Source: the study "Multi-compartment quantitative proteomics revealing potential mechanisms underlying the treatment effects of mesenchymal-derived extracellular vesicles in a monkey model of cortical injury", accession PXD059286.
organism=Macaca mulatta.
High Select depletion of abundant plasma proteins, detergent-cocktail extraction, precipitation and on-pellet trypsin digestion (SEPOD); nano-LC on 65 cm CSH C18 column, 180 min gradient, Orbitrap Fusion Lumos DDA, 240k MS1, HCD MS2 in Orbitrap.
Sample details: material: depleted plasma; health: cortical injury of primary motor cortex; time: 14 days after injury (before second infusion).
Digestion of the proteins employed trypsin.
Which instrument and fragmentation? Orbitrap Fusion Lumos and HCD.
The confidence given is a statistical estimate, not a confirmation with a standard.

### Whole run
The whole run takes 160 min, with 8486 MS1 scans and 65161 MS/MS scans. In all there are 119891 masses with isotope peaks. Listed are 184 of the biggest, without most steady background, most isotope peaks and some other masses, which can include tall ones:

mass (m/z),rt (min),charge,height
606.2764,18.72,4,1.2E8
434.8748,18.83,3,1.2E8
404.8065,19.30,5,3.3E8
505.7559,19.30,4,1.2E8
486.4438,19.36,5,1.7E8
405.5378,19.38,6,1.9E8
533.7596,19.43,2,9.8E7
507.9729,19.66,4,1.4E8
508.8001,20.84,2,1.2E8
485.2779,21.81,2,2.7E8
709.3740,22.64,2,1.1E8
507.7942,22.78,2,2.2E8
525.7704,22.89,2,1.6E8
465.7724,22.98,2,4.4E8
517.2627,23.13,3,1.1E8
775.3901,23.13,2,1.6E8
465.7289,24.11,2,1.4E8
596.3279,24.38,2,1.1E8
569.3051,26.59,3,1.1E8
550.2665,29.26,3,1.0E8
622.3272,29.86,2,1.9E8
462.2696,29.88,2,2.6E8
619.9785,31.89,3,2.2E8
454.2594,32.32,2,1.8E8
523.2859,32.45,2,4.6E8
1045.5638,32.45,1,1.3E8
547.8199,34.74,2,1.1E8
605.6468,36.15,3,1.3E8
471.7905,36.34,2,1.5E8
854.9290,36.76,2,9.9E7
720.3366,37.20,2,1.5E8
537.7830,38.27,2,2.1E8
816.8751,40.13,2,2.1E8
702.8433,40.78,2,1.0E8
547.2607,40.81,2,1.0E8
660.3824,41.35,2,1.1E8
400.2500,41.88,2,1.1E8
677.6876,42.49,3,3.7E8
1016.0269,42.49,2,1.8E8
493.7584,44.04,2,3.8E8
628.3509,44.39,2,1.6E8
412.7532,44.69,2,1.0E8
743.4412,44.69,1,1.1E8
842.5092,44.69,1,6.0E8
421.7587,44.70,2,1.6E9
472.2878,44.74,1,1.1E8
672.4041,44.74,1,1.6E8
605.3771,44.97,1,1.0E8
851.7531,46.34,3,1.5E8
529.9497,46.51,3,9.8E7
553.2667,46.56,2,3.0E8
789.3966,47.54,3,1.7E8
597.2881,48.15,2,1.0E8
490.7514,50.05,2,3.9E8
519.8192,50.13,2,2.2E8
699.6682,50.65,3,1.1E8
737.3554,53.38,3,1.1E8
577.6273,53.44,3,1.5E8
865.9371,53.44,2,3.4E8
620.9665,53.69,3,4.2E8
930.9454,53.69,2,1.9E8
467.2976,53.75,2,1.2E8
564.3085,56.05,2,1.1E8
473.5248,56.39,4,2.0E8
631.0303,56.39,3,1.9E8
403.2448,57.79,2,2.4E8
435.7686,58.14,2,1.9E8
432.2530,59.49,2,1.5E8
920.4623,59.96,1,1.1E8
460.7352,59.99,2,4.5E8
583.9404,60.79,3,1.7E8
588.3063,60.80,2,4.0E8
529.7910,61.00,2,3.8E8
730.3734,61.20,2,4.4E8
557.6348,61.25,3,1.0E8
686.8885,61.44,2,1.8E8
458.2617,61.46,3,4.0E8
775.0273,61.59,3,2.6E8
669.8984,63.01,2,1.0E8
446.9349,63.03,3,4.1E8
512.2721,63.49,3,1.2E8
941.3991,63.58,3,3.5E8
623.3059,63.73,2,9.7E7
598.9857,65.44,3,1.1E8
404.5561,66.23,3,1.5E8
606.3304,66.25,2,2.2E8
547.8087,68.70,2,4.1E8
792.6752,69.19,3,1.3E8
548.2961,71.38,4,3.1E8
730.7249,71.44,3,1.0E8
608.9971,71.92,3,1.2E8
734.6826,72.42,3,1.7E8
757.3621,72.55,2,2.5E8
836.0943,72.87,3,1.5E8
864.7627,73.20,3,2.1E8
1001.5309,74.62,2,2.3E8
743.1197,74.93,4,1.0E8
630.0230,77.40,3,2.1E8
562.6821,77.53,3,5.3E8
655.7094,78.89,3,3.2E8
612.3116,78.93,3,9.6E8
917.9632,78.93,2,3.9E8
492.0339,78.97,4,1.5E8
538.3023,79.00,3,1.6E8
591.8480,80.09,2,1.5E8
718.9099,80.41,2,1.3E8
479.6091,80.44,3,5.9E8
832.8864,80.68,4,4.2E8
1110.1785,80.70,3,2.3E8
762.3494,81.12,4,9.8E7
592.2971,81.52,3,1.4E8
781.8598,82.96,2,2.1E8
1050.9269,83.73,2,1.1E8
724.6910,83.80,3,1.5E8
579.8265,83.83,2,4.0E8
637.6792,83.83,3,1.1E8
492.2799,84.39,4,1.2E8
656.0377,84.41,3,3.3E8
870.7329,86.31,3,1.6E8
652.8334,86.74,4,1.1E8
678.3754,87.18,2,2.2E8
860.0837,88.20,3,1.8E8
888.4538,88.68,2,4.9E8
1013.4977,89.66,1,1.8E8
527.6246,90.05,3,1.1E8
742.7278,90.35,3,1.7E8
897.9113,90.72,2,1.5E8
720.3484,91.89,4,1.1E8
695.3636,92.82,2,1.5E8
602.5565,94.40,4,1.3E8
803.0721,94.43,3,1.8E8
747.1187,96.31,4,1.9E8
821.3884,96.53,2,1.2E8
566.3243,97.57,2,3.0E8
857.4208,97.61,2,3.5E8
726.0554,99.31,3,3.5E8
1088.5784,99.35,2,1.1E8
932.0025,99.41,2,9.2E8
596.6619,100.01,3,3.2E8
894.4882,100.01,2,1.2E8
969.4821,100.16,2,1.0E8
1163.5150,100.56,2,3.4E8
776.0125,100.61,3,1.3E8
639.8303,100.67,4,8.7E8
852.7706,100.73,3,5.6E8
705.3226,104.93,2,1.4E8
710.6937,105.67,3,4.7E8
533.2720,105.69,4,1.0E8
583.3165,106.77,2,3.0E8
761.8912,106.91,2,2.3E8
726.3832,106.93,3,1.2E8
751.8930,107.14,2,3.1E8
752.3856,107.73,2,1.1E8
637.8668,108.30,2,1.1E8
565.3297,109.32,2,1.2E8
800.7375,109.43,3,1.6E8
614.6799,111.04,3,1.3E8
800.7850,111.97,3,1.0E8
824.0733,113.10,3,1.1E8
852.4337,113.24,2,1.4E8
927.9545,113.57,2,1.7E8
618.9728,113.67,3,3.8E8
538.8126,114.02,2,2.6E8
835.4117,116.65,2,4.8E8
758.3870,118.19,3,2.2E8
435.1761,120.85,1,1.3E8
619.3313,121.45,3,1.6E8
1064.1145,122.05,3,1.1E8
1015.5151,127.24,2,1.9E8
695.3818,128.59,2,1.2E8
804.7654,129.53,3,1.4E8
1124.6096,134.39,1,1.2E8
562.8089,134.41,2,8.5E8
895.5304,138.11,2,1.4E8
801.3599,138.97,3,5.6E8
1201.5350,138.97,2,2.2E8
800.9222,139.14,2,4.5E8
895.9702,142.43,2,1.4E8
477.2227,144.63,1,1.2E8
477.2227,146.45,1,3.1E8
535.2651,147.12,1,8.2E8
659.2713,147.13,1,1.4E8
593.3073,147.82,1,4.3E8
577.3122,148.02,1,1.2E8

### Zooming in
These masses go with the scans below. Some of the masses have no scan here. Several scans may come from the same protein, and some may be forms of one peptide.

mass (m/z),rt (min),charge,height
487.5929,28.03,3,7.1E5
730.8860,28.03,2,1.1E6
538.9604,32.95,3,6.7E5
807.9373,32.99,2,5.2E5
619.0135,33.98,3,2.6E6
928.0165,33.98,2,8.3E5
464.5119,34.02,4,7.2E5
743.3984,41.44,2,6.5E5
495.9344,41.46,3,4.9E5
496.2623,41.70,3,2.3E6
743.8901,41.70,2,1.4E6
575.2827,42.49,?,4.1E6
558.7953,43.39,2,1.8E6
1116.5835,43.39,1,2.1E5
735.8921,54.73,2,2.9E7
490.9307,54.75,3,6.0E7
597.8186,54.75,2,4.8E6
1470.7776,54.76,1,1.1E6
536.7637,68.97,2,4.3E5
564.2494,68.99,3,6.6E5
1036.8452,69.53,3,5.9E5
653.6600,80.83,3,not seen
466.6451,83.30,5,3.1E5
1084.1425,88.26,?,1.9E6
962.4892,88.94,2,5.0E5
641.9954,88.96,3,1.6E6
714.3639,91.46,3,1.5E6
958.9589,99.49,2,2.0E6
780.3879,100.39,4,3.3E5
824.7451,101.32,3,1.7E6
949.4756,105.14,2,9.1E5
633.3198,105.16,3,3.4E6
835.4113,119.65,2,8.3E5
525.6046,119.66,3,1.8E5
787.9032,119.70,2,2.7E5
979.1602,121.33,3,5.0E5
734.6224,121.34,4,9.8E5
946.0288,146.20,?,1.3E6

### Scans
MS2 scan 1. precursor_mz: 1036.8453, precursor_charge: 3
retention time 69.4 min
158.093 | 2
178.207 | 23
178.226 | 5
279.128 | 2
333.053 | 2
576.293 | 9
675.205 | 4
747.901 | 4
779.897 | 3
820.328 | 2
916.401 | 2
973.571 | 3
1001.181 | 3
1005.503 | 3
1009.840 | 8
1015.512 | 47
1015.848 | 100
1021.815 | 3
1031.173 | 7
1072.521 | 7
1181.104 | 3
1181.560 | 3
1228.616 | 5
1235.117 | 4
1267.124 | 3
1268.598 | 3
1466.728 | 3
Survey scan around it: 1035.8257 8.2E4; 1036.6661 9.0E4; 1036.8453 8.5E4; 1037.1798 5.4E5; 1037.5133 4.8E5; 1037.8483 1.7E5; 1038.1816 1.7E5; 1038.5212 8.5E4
Peak annotations:
- y1-NH3, 158.093
- y6, 576.293
- precursor-CH4SO+++, 1015.512
- precursor-CH4SO+++ isotope, 1015.848
- precursor-NH3+++, 1031.173
- y11, 1072.521
- y22++, 1181.104
- y13, 1228.616
- b23++, 1267.124
Interpretation: TSAGM[Oxidation]RQPQLISRDWHGVPGQVDAAMAGR
Match confidence: 0.60

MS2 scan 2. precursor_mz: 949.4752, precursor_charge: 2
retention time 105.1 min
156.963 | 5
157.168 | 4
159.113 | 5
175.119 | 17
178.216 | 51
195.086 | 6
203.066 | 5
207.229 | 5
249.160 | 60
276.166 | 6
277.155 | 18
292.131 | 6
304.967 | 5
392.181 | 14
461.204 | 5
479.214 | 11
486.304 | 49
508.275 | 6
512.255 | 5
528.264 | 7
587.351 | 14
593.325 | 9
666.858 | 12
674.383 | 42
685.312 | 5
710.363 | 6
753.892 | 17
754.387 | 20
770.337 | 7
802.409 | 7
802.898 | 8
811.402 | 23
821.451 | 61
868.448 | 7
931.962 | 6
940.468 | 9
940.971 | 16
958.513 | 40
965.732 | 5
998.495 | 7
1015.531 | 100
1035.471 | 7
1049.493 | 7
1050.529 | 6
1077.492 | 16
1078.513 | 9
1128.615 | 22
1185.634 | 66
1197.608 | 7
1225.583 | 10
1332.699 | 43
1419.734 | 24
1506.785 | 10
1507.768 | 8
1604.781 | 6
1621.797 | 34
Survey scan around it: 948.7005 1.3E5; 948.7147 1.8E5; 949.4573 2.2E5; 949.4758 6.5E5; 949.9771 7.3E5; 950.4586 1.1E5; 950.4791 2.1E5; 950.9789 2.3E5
Peak annotations:
- y1, 175.119
- int GH, 195.086
- int DS, 203.066
- a2, 249.160
- y2, 276.166
- b2, 277.155
- int SFG, 292.131
- b3, 392.181
- b4-H2O, 461.204
- b4, 479.214
- y4, 486.304
- y9++, 508.275
- y5, 587.351
- y11++, 593.325
- y12++, 666.858
- y6, 674.383
- y14++, 753.892
- y14++ isotope, 754.387
- b7, 770.337
- b15-H2O++, 802.898
- y15++, 811.402
- y7, 821.451
- precursor-H2O++, 940.468
- precursor-NH3++, 940.971
- y8, 958.513
- y9-NH3, 998.495
- y9, 1015.531
- b10, 1077.492
- y10, 1128.615
- y11, 1185.634
- y12, 1332.699
- y13, 1419.734
- y14, 1506.785
- b15-H2O, 1604.781
- y15, 1621.797
Interpretation: YIDSSFGLGHFSTPLTR
Match confidence: 0.99

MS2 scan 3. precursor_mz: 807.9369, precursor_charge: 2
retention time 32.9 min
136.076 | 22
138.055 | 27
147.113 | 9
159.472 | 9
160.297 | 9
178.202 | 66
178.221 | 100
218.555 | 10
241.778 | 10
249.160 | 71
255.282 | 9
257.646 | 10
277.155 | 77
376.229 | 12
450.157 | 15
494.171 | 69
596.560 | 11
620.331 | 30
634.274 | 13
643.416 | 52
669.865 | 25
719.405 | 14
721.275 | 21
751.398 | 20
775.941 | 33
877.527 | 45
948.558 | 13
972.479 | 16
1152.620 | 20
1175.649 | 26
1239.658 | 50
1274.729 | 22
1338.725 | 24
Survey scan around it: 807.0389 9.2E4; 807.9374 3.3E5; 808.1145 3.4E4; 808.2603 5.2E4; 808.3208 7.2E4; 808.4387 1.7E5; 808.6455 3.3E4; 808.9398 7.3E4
Peak annotations:
- Y immonium, 136.076
- y1, 147.113
- a2, 249.160
- b2, 277.155
- b3, 376.229
- y12++, 620.331
- y6, 643.416
- y13++, 669.865
- y14++, 751.398
- precursor-CH4SO++, 775.941
- y8, 877.527
- y9, 948.558
- y11, 1152.620
- y12-CH4SO, 1175.649
- y12, 1239.658
- y13-CH4SO, 1274.729
- y13, 1338.725
Interpretation: IYVSGM[Oxidation]APHPSLAKK
Match confidence: 0.99

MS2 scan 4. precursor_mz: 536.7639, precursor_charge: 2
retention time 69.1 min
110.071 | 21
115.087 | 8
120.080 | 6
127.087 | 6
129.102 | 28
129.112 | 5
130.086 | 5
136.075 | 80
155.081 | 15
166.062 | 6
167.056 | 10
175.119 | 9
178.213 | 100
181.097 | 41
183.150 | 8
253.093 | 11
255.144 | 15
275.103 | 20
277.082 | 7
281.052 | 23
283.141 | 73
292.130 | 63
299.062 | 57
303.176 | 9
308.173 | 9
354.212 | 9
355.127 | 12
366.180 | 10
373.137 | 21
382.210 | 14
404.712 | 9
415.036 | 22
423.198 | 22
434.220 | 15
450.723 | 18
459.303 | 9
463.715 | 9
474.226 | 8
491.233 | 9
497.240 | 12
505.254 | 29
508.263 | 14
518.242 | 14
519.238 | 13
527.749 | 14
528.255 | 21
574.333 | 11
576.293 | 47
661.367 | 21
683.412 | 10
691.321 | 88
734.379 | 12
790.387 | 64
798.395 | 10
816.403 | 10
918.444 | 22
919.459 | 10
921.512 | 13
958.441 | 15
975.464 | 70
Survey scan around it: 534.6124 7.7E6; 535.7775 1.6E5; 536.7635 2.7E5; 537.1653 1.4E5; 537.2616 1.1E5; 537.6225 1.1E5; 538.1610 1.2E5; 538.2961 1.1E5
Peak annotations:
- a2, 127.087
- R immonium, 129.112
- b2, 155.081
- y1, 175.119
- a3, 255.144
- b3, 283.141
- y3, 303.176
- a4, 354.212
- b4, 382.210
- y4, 434.220
- y9-H2O++, 450.723
- b5, 497.240
- y5, 505.254
- precursor-NH3++, 528.255
- y6, 576.293
- y7, 691.321
- y8, 790.387
- y9, 918.444
- y10-NH3, 958.441
- y10, 975.464
Interpretation: PGQVDAAMAGR
Match confidence: 0.99

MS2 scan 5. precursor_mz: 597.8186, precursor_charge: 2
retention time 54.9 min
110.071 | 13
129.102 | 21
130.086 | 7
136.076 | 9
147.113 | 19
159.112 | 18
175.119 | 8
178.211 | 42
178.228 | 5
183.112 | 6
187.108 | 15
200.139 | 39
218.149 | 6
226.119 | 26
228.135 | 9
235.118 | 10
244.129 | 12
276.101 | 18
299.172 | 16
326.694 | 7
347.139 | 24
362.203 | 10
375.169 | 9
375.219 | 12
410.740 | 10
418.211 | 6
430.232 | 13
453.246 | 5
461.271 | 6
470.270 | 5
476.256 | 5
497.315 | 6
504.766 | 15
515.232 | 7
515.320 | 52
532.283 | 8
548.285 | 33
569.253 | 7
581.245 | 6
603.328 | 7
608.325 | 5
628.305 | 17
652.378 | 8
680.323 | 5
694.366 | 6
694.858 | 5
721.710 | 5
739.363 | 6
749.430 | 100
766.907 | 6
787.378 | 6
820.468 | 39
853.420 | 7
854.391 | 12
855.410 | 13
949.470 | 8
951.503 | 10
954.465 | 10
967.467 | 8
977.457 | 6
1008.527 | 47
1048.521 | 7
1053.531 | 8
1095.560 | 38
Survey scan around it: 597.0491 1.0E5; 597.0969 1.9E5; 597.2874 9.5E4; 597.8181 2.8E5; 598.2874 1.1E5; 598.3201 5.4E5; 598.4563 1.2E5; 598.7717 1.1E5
Peak annotations:
- H immonium, 110.071
- y1-H2O, 129.102
- y1-NH3, 130.086
- y1, 147.113
- a2, 159.112
- b2, 187.108
- y2-H2O, 200.139
- y2, 218.149
- b3-H2O, 226.119
- int PH, 235.118
- b3, 244.129
- int SGM, 276.101
- y6++, 326.694
- int SGMA, 347.139
- b4, 375.169
- y7++, 375.219
- y8++, 410.740
- y9++, 476.256
- y5-H2O, 497.315
- y10++, 504.766
- y5, 515.320
- y11++, 548.285
- int PHPSLA, 603.328
- y6, 652.378
- b7, 680.323
- y7, 749.430
- y8, 820.468
- y9, 951.503
- y10, 1008.527
- b11, 1048.521
- y11, 1095.560
Interpretation: VSGMAPHPSLAK
Match confidence: 0.99

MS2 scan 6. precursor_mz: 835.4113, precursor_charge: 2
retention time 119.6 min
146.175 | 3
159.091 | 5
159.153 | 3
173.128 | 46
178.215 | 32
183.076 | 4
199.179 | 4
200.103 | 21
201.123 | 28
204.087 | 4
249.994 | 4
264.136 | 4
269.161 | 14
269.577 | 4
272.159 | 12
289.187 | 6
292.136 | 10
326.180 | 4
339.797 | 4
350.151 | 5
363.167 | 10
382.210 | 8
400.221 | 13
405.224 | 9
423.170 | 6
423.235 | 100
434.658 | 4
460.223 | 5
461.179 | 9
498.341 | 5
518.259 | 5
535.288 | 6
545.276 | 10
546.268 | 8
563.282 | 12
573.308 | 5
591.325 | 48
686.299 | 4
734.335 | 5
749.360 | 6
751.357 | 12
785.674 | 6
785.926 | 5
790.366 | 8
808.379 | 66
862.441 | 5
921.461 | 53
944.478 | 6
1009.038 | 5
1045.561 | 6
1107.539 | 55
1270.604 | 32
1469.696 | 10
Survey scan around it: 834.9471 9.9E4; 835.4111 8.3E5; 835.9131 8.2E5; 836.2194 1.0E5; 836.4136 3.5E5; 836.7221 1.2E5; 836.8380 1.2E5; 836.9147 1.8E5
Peak annotations:
- W immonium, 159.091
- a2, 173.128
- int AQ, 200.103
- b2, 201.123
- y2, 269.161
- b3, 272.159
- y3, 326.180
- int YW, 350.151
- int AQY, 363.167
- b4-H2O, 382.210
- b4, 400.221
- y4-H2O, 405.224
- y4, 423.235
- a5, 535.288
- b5-H2O, 545.276
- b5, 563.282
- y6, 591.325
- b6, 749.360
- y7, 751.357
- y8, 808.379
- b7, 862.441
- y9, 921.461
- y10, 1107.539
- y11, 1270.604
- y13, 1469.696
Interpretation: SIAQYWLGC[Carbamidomethyl]PAPGHL
Match confidence: 0.99

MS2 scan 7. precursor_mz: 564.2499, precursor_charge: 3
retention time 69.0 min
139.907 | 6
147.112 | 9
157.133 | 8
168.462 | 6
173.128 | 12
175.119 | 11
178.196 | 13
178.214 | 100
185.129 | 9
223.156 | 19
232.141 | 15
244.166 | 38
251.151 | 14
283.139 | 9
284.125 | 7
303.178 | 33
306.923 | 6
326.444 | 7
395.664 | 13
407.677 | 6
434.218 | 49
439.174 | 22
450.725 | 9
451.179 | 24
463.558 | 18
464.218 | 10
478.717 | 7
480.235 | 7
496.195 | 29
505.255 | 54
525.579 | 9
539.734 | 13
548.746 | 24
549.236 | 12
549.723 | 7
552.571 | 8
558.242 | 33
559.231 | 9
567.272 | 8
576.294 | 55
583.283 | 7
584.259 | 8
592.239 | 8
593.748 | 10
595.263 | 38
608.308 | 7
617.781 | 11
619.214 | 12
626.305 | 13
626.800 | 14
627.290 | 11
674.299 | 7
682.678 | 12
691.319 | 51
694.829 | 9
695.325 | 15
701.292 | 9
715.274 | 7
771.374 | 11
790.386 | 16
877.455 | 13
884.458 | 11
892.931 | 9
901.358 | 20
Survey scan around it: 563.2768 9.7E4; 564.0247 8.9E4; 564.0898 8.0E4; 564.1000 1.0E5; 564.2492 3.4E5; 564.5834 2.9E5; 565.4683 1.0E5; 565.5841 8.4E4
Peak annotations: no assignments
Interpretation: no confident match

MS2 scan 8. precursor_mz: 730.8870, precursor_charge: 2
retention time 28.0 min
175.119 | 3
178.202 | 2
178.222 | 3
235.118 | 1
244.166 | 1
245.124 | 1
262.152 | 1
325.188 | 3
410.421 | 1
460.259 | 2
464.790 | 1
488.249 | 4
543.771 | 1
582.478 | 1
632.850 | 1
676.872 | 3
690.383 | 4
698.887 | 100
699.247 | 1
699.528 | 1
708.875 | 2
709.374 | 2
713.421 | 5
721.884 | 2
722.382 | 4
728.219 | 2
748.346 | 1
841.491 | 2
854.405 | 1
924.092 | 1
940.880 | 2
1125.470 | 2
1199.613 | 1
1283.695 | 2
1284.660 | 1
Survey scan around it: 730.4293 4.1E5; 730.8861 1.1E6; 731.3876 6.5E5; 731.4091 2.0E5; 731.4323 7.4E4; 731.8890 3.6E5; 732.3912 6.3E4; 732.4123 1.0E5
Peak annotations:
- y1, 175.119
- y2-NH3, 245.124
- y2, 262.152
- b10++, 543.771
- precursor-CH4SO++, 698.887
- y6, 713.421
- precursor-H2O++, 721.884
- precursor-NH3++, 722.382
- b7, 748.346
- y7, 841.491
- b11, 1199.613
Interpretation: TSAGM[Oxidation]RQPQLISR
Match confidence: 0.90

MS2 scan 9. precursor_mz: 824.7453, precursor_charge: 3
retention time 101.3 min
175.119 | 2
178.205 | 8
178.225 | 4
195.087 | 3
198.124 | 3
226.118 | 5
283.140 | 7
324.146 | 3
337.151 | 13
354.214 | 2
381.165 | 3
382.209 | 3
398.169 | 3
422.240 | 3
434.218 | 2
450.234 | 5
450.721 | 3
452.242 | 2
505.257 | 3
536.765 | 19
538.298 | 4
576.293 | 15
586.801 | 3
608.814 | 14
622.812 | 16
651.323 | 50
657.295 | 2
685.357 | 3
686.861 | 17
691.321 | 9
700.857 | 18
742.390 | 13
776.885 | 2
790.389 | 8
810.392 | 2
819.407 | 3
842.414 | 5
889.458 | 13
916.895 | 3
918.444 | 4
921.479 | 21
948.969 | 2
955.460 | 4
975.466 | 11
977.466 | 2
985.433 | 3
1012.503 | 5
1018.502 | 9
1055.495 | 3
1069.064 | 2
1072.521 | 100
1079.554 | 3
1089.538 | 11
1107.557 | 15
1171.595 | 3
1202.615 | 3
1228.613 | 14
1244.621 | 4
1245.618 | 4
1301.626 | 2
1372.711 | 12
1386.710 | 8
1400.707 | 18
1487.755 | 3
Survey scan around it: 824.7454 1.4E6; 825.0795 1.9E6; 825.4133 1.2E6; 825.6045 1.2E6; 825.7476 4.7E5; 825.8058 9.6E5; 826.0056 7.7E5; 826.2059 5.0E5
Against scan 4, the neutral mass is about 1399.70 Da heavier. Shared peaks include that scan's y1, y4, y5, y6, y7, y8, y9 and y10.
Peak annotations:
- y1, 175.119
- int HG, 195.087
- int PQ-CO, 198.124
- int PQ, 226.118
- int PGQ, 283.140
- int WH, 324.146
- b3, 337.151
- int WHG, 381.165
- int VPGQ, 382.209
- a4, 422.240
- y4, 434.218
- b4, 450.234
- y9-H2O++, 450.721
- b8-H2O++, 452.242
- y5, 505.257
- y11++, 536.765
- y6, 576.293
- b10++, 622.812
- b11++, 651.323
- y7, 691.321
- b12++, 700.857
- y8, 790.389
- y9, 918.444
- b8, 921.479
- b17++, 948.969
- y18++, 955.460
- y10, 975.466
- y11-NH3, 1055.495
- y11, 1072.521
- b9-H2O, 1089.538
- b9, 1107.557
- y12, 1171.595
- y13, 1228.613
- b10, 1244.621
- b10 isotope, 1245.618
- b11, 1301.626
- a12, 1372.711
- b12, 1400.707
Interpretation: [Gln->pyro-Glu]-QPQLISRDWHGVPGQVDAAMAGR
Match confidence: 0.99

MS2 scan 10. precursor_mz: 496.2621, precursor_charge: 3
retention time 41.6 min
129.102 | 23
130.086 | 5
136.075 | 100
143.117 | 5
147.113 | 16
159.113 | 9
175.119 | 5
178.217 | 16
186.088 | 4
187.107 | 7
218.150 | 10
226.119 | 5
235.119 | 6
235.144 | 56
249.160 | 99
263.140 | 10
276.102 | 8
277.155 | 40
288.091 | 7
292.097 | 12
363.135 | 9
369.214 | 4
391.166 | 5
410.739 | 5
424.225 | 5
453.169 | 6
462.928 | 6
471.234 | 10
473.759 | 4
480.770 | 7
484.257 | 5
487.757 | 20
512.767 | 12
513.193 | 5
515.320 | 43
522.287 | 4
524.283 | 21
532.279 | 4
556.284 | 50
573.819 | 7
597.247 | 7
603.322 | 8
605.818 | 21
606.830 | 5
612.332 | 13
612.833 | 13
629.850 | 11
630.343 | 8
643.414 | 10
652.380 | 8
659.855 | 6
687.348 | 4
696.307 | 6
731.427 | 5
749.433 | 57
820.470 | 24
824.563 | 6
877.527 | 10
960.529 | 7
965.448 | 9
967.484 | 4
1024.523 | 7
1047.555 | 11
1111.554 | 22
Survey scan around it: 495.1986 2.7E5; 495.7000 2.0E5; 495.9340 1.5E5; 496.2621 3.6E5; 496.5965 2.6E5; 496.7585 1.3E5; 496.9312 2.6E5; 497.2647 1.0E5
Compared with scan 3, the neutral mass is about 128.09 Da lighter. Shared peaks include scan 3's b2 and y1. Moved by the same mass: that scan's y6 to 515.320 (y5 here), y8 to 749.433 (y7 here), y9 to 820.470 (y8 here), y11 to 1024.523 (y10 here), y12 to 1111.554 (y11 here).
Peak annotations:
- y1-H2O, 129.102
- y1-NH3, 130.086
- Y immonium, 136.075
- y1, 147.113
- int VS-CO, 159.113
- int VS, 187.107
- y2, 218.150
- int PH, 235.119
- int YV-CO, 235.144
- a2, 249.160
- int YV, 263.140
- int GM[Oxidation]A, 276.102
- b2, 277.155
- int SGM[Oxidation], 292.097
- int SGM[Oxidation]A, 363.135
- int PSLA, 369.214
- int VSGM[Oxidation], 391.166
- y8++, 410.739
- y10-CH4SO++, 480.770
- y9++, 484.257
- y10++, 512.767
- y5, 515.320
- y11-CH4SO++, 524.283
- y11++, 556.284
- y12-CH4SO++, 573.819
- int PHPSLA, 603.322
- y12++, 605.818
- y6, 652.380
- y13++, 687.348
- y7-H2O, 731.427
- y7, 749.433
- y8, 820.470
- y10-CH4SO, 960.529
- y10, 1024.523
- y11-CH4SO, 1047.555
- y11, 1111.554
Interpretation: IYVSGM[Oxidation]APHPSLAK
Match confidence: 0.99

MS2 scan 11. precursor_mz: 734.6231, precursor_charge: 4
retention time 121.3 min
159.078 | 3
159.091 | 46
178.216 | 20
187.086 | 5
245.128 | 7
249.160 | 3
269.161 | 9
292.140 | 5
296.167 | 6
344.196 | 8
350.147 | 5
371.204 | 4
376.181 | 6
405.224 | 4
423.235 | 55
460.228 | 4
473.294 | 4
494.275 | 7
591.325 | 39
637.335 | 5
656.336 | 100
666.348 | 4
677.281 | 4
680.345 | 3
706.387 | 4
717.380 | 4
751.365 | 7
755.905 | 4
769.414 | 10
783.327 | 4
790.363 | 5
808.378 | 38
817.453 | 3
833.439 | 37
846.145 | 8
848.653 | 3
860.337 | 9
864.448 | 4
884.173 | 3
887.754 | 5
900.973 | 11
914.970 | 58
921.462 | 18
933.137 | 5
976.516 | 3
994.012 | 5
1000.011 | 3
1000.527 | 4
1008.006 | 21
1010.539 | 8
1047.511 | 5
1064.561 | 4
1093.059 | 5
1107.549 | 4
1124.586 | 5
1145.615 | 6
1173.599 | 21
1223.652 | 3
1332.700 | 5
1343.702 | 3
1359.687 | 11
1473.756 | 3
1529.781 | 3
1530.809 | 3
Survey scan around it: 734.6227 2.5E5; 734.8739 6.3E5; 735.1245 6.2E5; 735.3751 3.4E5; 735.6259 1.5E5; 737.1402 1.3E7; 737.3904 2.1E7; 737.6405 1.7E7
Against scan 6, this peptide measures about 1265.66 Da heavier. The peaks in common include scan 6's y2, y4, y6, y8, y9 and y10.
Peak annotations:
- W immonium, 159.091
- y2, 269.161
- int PGH, 292.140
- y6++, 296.167
- b3, 371.204
- y7++, 376.181
- y4-H2O, 405.224
- y4, 423.235
- int PAPGH, 460.228
- y5, 494.275
- y6, 591.325
- b6, 656.336
- b14++, 769.414
- y8, 808.378
- b15++, 833.439
- b16++, 914.970
- y9, 921.462
- b17++, 1008.006
- b18++, 1064.561
- b19++, 1093.059
- y10, 1107.549
Interpretation: RVDAVDPPYPRSIAQYWLGC[Carbamidomethyl]PAPGHL
Match confidence: 0.90

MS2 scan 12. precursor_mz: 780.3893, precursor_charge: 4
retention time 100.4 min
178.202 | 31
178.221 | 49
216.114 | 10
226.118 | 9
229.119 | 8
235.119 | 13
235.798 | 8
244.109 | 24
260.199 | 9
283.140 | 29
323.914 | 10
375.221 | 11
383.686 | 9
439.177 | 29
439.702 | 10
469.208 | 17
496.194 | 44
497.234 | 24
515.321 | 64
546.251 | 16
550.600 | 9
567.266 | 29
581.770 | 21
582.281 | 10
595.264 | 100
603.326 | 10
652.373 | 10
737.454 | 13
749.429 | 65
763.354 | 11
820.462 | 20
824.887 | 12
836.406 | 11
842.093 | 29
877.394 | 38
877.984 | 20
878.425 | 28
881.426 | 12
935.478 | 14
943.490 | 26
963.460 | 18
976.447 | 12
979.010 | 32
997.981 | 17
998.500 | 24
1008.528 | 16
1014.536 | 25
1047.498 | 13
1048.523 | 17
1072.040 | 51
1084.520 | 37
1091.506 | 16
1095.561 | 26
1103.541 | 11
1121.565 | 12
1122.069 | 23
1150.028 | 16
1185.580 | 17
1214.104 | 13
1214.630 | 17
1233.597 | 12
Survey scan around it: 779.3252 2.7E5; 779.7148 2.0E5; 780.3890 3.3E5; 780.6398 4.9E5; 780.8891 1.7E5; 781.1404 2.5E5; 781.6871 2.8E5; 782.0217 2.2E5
Compared with scan 5, this peptide measures about 1923.91 Da heavier. The peaks in common include that scan's y5, y6, y7, y7++, y8, y10 and y11.
Peak annotations:
- int PH, 235.119
- int PGQ, 283.140
- y7++, 375.221
- b3, 439.177
- b4, 496.194
- int PGQVD, 497.234
- y5, 515.321
- b10++, 546.251
- a5, 567.266
- b11++, 581.770
- b5, 595.264
- int PHPSLA, 603.326
- y6, 652.373
- y7, 749.429
- y8, 820.462
- b16++, 824.887
- y25+++, 842.093
- b8, 877.394
- y17++, 877.984
- b17++, 881.426
- y18++, 943.490
- b9, 976.447
- y19++, 979.010
- y10, 1008.528
- y20++, 1014.536
- b20-NH3++, 1047.498
- y21++, 1072.040
- b21++, 1084.520
- b10, 1091.506
- y11, 1095.561
- y22++, 1121.565
- y22++ isotope, 1122.069
- b22++, 1150.028
- b23++, 1185.580
- y24++, 1214.104
Interpretation: DWHGVPGQVDAAMAGRIYVSGMAPHPSLAK
Match confidence: 0.99

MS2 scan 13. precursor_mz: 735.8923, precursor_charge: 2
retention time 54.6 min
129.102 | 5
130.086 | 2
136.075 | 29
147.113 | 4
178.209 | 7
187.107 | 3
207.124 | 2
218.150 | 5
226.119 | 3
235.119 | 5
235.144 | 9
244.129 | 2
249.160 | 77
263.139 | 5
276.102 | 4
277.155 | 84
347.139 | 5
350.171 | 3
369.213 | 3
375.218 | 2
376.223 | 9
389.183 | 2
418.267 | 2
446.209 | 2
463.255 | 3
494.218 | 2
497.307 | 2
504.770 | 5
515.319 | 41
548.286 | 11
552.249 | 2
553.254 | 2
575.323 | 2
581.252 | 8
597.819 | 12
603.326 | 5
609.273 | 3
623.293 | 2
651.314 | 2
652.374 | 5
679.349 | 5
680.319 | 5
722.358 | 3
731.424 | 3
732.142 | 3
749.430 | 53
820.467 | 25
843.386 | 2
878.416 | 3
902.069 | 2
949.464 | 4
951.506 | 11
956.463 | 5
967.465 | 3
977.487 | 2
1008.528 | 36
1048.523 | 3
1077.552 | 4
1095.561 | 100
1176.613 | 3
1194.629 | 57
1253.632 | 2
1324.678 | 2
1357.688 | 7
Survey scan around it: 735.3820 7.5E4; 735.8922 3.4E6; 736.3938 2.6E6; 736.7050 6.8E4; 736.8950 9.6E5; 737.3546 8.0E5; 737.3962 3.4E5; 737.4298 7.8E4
Against scan 10, this peptide measures about 15.99 Da lighter. Shared peaks include that scan's b2, y1, y2, y5, y6, y7 and y8. Shifted by that mass, divided by the ion's charge: scan 10's y10 to 1008.528, y10++ to 504.770, y11 to 1095.561, y11++ to 548.286, y12++ to 597.819.
Peak annotations:
- y1-H2O, 129.102
- y1-NH3, 130.086
- Y immonium, 136.075
- y1, 147.113
- int VS, 187.107
- int PH-CO, 207.124
- y2, 218.150
- int VSG-H2O, 226.119
- int PH, 235.119
- int YV-CO, 235.144
- int VSG, 244.129
- a2, 249.160
- int YV, 263.139
- int SGM, 276.102
- b2, 277.155
- int SGMA, 347.139
- int YVS, 350.171
- int PSLA, 369.213
- y7++, 375.218
- b3, 376.223
- y4, 418.267
- b4, 463.255
- y5-H2O, 497.307
- y10++, 504.770
- y5, 515.319
- y11++, 548.286
- y12++, 597.819
- int PHPSLA, 603.326
- b6, 651.314
- y6, 652.374
- y13++, 679.349
- b7, 722.358
- y7-H2O, 731.424
- y7, 749.430
- y8, 820.467
- y9, 951.506
- b9, 956.463
- y10, 1008.528
- y11-H2O, 1077.552
- y11, 1095.561
- y12-H2O, 1176.613
- y12, 1194.629
- b12, 1253.632
- b13, 1324.678
- y13, 1357.688
Interpretation: IYVSGMAPHPSLAK
Match confidence: 0.99

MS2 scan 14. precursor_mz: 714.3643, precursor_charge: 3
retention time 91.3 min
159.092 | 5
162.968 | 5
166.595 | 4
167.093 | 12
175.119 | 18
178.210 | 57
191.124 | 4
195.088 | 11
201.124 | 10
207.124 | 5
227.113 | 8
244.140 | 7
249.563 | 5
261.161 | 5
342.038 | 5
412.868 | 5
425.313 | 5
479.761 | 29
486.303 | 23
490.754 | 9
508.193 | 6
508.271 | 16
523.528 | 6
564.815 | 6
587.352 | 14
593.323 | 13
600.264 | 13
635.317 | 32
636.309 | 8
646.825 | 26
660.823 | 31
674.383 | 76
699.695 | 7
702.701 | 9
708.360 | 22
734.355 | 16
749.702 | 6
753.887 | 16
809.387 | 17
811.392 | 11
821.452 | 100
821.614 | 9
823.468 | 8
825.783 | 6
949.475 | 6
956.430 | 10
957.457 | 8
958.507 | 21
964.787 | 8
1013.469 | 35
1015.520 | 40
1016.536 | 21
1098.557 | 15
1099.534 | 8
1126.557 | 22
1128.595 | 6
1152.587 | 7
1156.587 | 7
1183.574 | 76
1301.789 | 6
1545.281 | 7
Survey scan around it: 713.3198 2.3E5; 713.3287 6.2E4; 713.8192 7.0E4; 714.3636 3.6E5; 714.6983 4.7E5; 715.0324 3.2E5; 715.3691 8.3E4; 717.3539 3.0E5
Against scan 2, the neutral mass is about 243.14 Da heavier. Recurring here: scan 2's y6, y7, y8, y9, y9++, y11++, y14++ and y15++. Shifted by that mass: that scan's b3 to 635.317 (b5 here), b7 to 1013.469 (b9 here).
Peak annotations:
- int GH-CO, 167.093
- y1, 175.119
- int GH, 195.088
- b2-NH3, 227.113
- b2, 244.140
- y8++, 479.761
- y4, 486.303
- y9++, 508.271
- y10++, 564.815
- y5, 587.352
- y11++, 593.323
- b5, 635.317
- b12++, 660.823
- y6, 674.383
- precursor-H2O+++, 708.360
- b13++, 734.355
- y14++, 753.887
- b7, 809.387
- y15++, 811.392
- y7, 821.452
- y17++, 949.475
- y8, 958.507
- b9, 1013.469
- y9, 1015.520
- a10, 1098.557
- b10, 1126.557
- b11, 1183.574
Interpretation: SRYIDSSFGLGHFSTPLTR
Match confidence: 0.99

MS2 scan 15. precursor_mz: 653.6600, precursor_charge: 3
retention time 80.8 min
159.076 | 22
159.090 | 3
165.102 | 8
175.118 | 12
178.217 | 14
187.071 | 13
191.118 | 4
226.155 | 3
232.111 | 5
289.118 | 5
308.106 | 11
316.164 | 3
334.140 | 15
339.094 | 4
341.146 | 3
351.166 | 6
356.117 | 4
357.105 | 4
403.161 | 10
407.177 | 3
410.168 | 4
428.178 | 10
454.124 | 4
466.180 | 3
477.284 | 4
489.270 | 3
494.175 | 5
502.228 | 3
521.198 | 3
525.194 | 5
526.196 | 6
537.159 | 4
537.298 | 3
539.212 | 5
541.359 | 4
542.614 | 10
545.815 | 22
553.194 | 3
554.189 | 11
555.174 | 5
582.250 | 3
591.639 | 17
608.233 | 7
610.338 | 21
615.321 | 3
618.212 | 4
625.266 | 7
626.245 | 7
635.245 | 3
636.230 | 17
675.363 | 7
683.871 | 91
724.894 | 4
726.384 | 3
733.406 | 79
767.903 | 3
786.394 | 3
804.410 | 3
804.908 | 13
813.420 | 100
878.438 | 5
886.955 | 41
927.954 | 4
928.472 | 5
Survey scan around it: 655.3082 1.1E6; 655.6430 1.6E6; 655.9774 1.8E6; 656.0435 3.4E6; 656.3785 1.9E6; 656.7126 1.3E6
Peak annotations:
- a2, 159.076
- y1, 175.118
- b2, 187.071
- int FC[Carbamidomethyl], 308.106
- b3, 334.140
- int FC[Carbamidomethyl]V, 407.177
- a4, 466.180
- y8++, 477.284
- b4, 494.175
- y9-NH3++, 537.298
- y4, 541.359
- y13+++, 542.614
- y9++, 545.815
- y14+++, 591.639
- y10++, 610.338
- y15+++, 615.321
- y11-NH3++, 675.363
- y11++, 683.871
- y12-NH3++, 724.894
- y12++, 733.406
- y13-H2O++, 804.410
- y13-NH3++, 804.908
- y13++, 813.420
- y14-NH3++, 878.438
- y14++, 886.955
Interpretation: DAFC[Carbamidomethyl]VFEHNQGLPLRR
Match confidence: 0.99

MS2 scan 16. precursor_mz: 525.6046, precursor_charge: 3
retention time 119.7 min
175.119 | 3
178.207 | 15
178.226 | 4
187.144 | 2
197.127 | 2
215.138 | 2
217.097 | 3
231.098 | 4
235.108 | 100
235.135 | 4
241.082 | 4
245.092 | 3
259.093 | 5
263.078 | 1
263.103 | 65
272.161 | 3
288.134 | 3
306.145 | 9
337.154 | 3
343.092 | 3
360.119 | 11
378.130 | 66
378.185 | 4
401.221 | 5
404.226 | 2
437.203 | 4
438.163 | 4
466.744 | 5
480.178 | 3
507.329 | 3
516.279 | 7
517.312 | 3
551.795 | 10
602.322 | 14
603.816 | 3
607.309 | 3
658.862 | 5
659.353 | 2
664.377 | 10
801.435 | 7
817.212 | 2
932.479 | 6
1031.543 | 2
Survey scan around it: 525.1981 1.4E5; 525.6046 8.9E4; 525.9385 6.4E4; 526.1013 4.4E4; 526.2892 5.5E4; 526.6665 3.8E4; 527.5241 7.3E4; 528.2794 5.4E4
Peak annotations:
- y1, 175.119
- a2, 231.098
- b2-H2O, 241.082
- b2, 259.093
- int TAV, 272.161
- y6++, 401.221
- y3, 404.226
- y7++, 466.744
- y8++, 516.279
- y4, 517.312
- y9++, 551.795
- y10++, 602.322
- y11++, 658.862
- y5, 664.377
- y6, 801.435
- y7, 932.479
- y8, 1031.543
Interpretation: EELTAVMHFLTQR
Match confidence: 0.99

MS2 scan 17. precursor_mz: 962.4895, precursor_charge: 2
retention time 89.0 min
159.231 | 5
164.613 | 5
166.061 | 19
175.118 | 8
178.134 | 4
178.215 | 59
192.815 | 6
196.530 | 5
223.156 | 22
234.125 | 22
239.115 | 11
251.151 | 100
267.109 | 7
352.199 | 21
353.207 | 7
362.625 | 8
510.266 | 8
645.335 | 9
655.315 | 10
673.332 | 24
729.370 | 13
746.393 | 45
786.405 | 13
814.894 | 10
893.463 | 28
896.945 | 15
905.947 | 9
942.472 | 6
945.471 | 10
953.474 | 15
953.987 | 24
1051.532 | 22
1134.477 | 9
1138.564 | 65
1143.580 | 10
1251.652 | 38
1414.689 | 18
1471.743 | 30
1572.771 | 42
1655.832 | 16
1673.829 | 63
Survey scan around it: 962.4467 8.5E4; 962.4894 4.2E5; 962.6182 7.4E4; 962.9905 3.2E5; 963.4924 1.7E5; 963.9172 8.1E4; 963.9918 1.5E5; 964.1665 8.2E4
Peak annotations:
- y1, 175.118
- a2, 223.156
- int HT, 239.115
- b2, 251.151
- b3, 352.199
- b5, 510.266
- a6, 645.335
- b6-H2O, 655.315
- b6, 673.332
- y7-NH3, 729.370
- y7, 746.393
- b7, 786.405
- y8, 893.463
- y17-H2O++, 896.945
- y17++, 905.947
- b9-H2O, 942.472
- precursor-H2O++, 953.474
- precursor-NH3++, 953.987
- y10, 1051.532
- y11, 1138.564
- y12, 1251.652
- y14, 1471.743
- y15, 1572.771
- y16-H2O, 1655.832
- y16, 1673.829
Interpretation: LHTTGYISSAFPFGAAQR
Match confidence: 0.99

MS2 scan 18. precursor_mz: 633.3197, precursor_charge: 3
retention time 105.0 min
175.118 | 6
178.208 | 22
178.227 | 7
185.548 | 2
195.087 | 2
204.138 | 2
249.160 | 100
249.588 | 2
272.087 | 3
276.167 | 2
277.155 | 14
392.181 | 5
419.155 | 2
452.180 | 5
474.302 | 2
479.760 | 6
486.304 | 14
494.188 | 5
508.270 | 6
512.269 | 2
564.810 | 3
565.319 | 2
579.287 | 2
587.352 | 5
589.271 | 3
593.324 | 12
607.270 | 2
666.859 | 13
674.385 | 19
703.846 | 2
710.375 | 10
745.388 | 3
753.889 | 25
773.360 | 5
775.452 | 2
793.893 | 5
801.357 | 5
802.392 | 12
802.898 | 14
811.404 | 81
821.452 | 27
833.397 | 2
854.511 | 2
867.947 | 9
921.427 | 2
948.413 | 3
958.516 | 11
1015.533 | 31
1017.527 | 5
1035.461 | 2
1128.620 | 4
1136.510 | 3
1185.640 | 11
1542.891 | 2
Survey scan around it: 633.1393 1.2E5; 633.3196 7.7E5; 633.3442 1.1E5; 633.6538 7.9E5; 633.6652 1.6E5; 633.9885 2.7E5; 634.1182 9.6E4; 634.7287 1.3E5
Same neutral mass as scan 2, at another charge and at about the same time. Recurring here: that scan's y9, y9++, y10, y11, y11++, y12++, y14++ and y15++.
Peak annotations:
- y1, 175.118
- int GH, 195.087
- a2, 249.160
- y2, 276.167
- b2, 277.155
- b3, 392.181
- y8++, 479.760
- y4, 486.304
- y9++, 508.270
- y10++, 564.810
- y5, 587.352
- y11++, 593.324
- y12++, 666.859
- y6, 674.385
- y13++, 710.375
- y14++, 753.889
- y15-H2O++, 802.392
- b15-H2O++, 802.898
- y15++, 811.404
- y7, 821.452
- y16++, 867.947
- y8, 958.516
- y9, 1015.533
- y10, 1128.620
- y11, 1185.640
Interpretation: YIDSSFGLGHFSTPLTR
Match confidence: 0.99

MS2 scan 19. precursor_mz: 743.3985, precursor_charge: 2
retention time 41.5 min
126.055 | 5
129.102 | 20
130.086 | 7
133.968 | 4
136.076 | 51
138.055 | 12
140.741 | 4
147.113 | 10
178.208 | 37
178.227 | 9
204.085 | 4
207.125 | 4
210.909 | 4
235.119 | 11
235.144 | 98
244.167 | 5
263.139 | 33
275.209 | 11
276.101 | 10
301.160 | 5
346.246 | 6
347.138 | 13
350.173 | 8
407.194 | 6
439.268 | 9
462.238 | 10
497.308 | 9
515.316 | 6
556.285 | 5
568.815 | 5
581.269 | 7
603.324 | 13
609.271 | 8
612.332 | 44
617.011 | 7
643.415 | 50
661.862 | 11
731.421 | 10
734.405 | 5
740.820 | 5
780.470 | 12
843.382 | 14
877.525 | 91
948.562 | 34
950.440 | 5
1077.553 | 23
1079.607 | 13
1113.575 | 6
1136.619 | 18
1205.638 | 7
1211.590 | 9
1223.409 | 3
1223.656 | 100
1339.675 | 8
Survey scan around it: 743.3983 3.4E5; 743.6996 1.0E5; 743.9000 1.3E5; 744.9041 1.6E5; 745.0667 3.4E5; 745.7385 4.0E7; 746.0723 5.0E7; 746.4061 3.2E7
Compared with scan 3, the neutral mass is about 129.08 Da lighter. The peaks in common include that scan's y1, y6, y8 and y9.
Peak annotations:
- y1-H2O, 129.102
- y1-NH3, 130.086
- Y immonium, 136.076
- y1, 147.113
- int PH-CO, 207.125
- int PH, 235.119
- a2, 235.144
- b2, 263.139
- y2, 275.209
- int SGM, 276.101
- y3, 346.246
- int SGMA, 347.138
- b3, 350.173
- b4, 407.194
- y8++, 439.268
- int PSLAK, 497.308
- y11++, 568.815
- y12-H2O++, 603.324
- b6, 609.271
- y12++, 612.332
- y6, 643.415
- y13++, 661.862
- y7, 780.470
- b8, 843.382
- y8, 877.525
- y9, 948.562
- y10, 1079.607
- y11, 1136.619
- y12-H2O, 1205.638
- b12, 1211.590
- y12, 1223.656
- b13, 1339.675
Interpretation: YVSGMAPHPSLAKK
Match confidence: 0.99

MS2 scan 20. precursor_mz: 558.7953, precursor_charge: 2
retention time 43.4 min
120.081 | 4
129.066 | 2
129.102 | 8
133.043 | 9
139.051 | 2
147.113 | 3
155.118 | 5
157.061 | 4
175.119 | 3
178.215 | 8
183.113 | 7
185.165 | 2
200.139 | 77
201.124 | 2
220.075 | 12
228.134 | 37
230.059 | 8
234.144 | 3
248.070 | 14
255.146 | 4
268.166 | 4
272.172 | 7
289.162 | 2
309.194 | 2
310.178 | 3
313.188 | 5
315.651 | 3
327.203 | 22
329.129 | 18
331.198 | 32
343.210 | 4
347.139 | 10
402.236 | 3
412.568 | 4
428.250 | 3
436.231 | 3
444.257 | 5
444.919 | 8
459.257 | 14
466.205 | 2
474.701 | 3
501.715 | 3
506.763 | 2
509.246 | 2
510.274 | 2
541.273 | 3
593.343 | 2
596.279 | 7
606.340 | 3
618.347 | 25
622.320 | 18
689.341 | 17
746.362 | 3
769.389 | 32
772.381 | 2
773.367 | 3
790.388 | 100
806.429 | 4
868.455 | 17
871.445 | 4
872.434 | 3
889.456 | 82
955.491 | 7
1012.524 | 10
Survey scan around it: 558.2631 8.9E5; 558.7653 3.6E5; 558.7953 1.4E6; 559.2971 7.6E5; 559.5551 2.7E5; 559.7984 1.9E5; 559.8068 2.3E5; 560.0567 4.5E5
Peak annotations:
- y1, 175.119
- int VT-H2O, 183.113
- a2, 200.139
- int VT, 201.124
- b2, 228.134
- y2-NH3, 255.146
- y2, 272.172
- b3-H2O, 309.194
- b3-NH3, 310.178
- b3, 327.203
- y3, 343.210
- b4, 428.250
- y8-H2O++, 436.231
- y4, 444.257
- y6, 689.341
- y7-H2O, 772.381
- y7-NH3, 773.367
- y7, 790.388
- y8-H2O, 871.445
- y8-NH3, 872.434
- y8, 889.456
Interpretation: NLVTMNTAPR
Match confidence: 0.99
Probably mixed in: C[Carbamidomethyl]SVFYGAPSK [z=2] - y1 147.113, y2 234.144, b2 248.070, y3 331.198, b3 347.139, y4 402.236, y5 459.257, y6 622.320, y7 769.389, y8 868.455, y9 955.491

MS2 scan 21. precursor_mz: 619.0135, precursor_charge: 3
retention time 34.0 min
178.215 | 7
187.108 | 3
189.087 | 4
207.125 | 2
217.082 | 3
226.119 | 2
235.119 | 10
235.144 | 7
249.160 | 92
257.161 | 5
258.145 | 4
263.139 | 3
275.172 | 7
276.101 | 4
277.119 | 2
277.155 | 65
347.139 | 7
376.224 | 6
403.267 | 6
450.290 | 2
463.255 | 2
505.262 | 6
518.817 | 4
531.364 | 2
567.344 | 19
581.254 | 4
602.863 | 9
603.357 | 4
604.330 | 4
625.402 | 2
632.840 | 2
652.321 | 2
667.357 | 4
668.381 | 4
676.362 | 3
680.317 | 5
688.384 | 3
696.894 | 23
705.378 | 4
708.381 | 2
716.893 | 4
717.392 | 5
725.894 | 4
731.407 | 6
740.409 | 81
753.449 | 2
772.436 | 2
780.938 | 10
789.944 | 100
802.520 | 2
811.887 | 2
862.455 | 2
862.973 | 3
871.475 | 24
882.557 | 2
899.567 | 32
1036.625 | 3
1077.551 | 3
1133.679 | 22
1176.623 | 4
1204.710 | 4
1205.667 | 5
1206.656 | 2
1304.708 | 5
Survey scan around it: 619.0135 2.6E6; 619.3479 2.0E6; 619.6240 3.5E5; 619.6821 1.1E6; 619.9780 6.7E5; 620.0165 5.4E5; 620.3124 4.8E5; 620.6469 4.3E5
Compared with scan 13, the neutral mass is about 384.25 Da heavier. Recurring here: scan 13's b2, b3 and b4. Moved by the same mass: scan 13's y1 to 531.364 (y4 here), y4 to 802.520 (y7 here), y5 to 899.567 (y8 here), y6 to 1036.625 (y9 here), y7 to 1133.679 (y10 here).
Peak annotations:
- int VS, 187.108
- int PH-CO, 207.125
- int PH, 235.119
- int YV-CO, 235.144
- a2, 249.160
- y2-H2O, 257.161
- y2-NH3, 258.145
- int YV, 263.139
- y2, 275.172
- int SGM, 276.101
- b2, 277.155
- int SGMA, 347.139
- b3, 376.224
- y3, 403.267
- y8++, 450.290
- b4, 463.255
- y9++, 518.817
- y4, 531.364
- y10++, 567.344
- y11++, 602.863
- int PSLAKK, 625.402
- y12++, 668.381
- y13-NH3++, 688.384
- y13++, 696.894
- y14-H2O++, 731.407
- y14++, 740.409
- y15-H2O++, 780.938
- y15++, 789.944
- y7, 802.520
- y16++, 871.475
- y8, 899.567
- y9, 1036.625
- y10, 1133.679
- y11, 1204.710
Interpretation: IYVSGMAPHPSLAKKQK
Match confidence: 0.99

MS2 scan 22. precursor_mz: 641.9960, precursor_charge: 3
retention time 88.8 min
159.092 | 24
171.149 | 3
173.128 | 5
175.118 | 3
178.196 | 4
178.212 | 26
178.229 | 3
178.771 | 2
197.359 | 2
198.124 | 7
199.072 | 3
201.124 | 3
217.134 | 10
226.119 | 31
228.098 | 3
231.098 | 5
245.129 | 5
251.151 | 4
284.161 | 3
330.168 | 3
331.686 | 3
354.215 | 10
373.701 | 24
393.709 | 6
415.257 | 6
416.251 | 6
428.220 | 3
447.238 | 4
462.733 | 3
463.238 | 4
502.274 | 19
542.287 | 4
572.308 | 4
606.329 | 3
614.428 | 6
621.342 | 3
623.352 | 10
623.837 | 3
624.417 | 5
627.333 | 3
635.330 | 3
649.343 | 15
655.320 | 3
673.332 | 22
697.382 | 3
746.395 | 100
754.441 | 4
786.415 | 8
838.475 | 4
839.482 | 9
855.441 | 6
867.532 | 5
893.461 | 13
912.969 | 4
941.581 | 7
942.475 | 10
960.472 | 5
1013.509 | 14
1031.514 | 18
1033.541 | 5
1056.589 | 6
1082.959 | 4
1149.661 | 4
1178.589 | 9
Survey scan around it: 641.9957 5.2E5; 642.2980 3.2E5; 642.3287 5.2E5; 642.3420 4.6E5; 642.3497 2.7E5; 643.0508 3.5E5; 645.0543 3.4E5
Same neutral mass as scan 17, at another charge and at about the same time. Shared peaks include that scan's b2, b6, b7, y1, y7 and y8.
Peak annotations:
- int IS-CO, 173.128
- y1, 175.118
- int IS, 201.124
- int FP-CO, 217.134
- int FP, 245.129
- b2, 251.151
- y7++, 373.701
- b7++, 393.709
- y4-NH3, 428.220
- y8++, 447.238
- int AFPF, 463.238
- y5, 502.274
- y6, 649.343
- b6-H2O, 655.320
- b6, 673.332
- y7, 746.395
- b7, 786.415
- b8-H2O, 855.441
- y8, 893.461
- b9-H2O, 942.475
- b9, 960.472
- b10-H2O, 1013.509
- b10, 1031.514
- b11, 1178.589
Interpretation: LHTTGYISSAFPFGAAQR
Match confidence: 0.99

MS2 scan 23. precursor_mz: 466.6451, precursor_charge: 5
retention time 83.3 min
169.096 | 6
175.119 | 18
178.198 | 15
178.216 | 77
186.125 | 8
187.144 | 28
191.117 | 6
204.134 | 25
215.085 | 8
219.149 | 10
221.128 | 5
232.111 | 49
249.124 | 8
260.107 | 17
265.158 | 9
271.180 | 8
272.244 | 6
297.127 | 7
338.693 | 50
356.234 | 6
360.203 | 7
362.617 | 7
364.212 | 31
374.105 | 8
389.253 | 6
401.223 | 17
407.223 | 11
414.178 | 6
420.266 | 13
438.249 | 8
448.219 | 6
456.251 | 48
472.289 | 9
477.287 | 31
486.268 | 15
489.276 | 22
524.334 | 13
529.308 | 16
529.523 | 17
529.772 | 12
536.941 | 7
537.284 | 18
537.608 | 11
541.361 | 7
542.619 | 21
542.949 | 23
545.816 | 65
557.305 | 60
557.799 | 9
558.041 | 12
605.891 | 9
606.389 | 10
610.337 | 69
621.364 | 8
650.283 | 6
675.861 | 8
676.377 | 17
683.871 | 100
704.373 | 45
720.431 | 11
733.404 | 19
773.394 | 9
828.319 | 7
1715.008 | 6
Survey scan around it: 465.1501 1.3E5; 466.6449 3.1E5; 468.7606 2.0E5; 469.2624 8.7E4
Against scan 15, this peptide measures about 370.23 Da heavier. Shared peaks include scan 15's y1, y4, y8++, y9++, y10++, y11++, y12++ and y13+++. Moved by the same mass: scan 15's b2 to 557.305 (b5 here), b3 to 704.373 (b6 here).
Peak annotations:
- y1, 175.119
- b3++, 186.125
- a2, 187.144
- int C[Carbamidomethyl]V-CO, 232.111
- int C[Carbamidomethyl]V, 260.107
- y4++, 271.180
- y6++, 356.234
- y9+++, 364.212
- y10+++, 407.223
- int FEH, 414.178
- y7++, 420.266
- y11+++, 456.251
- y8++, 477.287
- b4, 486.268
- y12+++, 489.276
- y4-NH3, 524.334
- a5, 529.308
- y4, 541.361
- y13+++, 542.619
- y13+++ isotope, 542.949
- y9++, 545.816
- b5, 557.305
- y10++, 610.337
- a6, 676.377
- y11++, 683.871
- b6, 704.373
- y12++, 733.404
Interpretation: TIRDAFC[Carbamidomethyl]VFEHNQGLPLRR
Match confidence: 0.99

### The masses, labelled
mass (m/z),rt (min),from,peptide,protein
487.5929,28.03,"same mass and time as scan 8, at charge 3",TSAGM[Oxidation]RQPQLISR,Vitronectin (G7NGJ1)
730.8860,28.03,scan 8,TSAGM[Oxidation]RQPQLISR,Vitronectin (G7NGJ1)
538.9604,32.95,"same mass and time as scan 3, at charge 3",IYVSGM[Oxidation]APHPSLAKK,Vitronectin (G7NGJ1)
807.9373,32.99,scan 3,IYVSGM[Oxidation]APHPSLAKK,Vitronectin (G7NGJ1)
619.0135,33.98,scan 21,IYVSGMAPHPSLAKKQK,Vitronectin (G7NGJ1)
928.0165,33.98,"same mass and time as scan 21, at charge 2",IYVSGMAPHPSLAKKQK,Vitronectin (G7NGJ1)
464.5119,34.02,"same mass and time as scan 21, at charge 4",IYVSGMAPHPSLAKKQK,Vitronectin (G7NGJ1)
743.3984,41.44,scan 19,YVSGMAPHPSLAKK,Vitronectin (G7NGJ1)
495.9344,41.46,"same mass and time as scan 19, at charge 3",YVSGMAPHPSLAKK,Vitronectin (G7NGJ1)
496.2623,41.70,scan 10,IYVSGM[Oxidation]APHPSLAK,Vitronectin (G7NGJ1)
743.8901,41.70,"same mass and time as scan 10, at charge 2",IYVSGM[Oxidation]APHPSLAK,Vitronectin (G7NGJ1)
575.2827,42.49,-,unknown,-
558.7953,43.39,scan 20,NLVTMNTAPR,AOC3
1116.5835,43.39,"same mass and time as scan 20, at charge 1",NLVTMNTAPR,AOC3
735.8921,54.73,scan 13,IYVSGMAPHPSLAK,Vitronectin (G7NGJ1)
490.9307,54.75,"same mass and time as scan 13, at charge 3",IYVSGMAPHPSLAK,Vitronectin (G7NGJ1)
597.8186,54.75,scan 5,VSGMAPHPSLAK,Vitronectin (G7NGJ1)
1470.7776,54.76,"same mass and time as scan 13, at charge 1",IYVSGMAPHPSLAK,Vitronectin (G7NGJ1)
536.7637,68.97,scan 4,PGQVDAAMAGR,Vitronectin (G7NGJ1)
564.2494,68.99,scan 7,unknown,-
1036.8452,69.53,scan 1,TSAGM[Oxidation]RQPQLISRDWHGVPGQVDAAMAGR (uncertain),"Vitronectin (G7NGJ1), if the peptide is right"
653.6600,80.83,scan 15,DAFC[Carbamidomethyl]VFEHNQGLPLRR,AOC3
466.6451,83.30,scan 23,TIRDAFC[Carbamidomethyl]VFEHNQGLPLRR,AOC3
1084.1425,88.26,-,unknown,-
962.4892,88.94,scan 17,LHTTGYISSAFPFGAAQR,AOC3
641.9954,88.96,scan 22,LHTTGYISSAFPFGAAQR,AOC3
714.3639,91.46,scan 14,SRYIDSSFGLGHFSTPLTR,AOC3
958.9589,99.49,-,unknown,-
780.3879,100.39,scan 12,DWHGVPGQVDAAMAGRIYVSGMAPHPSLAK,Vitronectin (G7NGJ1)
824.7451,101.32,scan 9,[Gln->pyro-Glu]-QPQLISRDWHGVPGQVDAAMAGR,Vitronectin (G7NGJ1)
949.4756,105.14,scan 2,YIDSSFGLGHFSTPLTR,AOC3
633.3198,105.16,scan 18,YIDSSFGLGHFSTPLTR,AOC3
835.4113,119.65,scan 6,SIAQYWLGC[Carbamidomethyl]PAPGHL,Vitronectin (G7NGJ1)
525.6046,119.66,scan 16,EELTAVMHFLTQR,AOC3
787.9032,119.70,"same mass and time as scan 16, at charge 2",EELTAVMHFLTQR,AOC3
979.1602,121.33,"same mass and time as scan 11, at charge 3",RVDAVDPPYPRSIAQYWLGC[Carbamidomethyl]PAPGHL,Vitronectin (G7NGJ1)
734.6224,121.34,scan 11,RVDAVDPPYPRSIAQYWLGC[Carbamidomethyl]PAPGHL,Vitronectin (G7NGJ1)
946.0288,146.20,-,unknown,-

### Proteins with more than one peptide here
- Scans 2, 14, 15, 16, 17, 18, 20, 22 and 23: 7 peptides of Amine oxidase (AOC3, A0A1D5RHN2). These scans cover residues 76-88, 217-226, 392-410, 434-452 and 499-516 of its 773 residues.
- Scans 3, 4, 5, 6, 8, 9, 10, 11, 12, 13, 19 and 21: 11 peptides of Vitronectin (EGK_08321, G7NGJ1). These scans cover residues 335-380 and 464-489 of its 489 residues. Scan 1 may belong here too.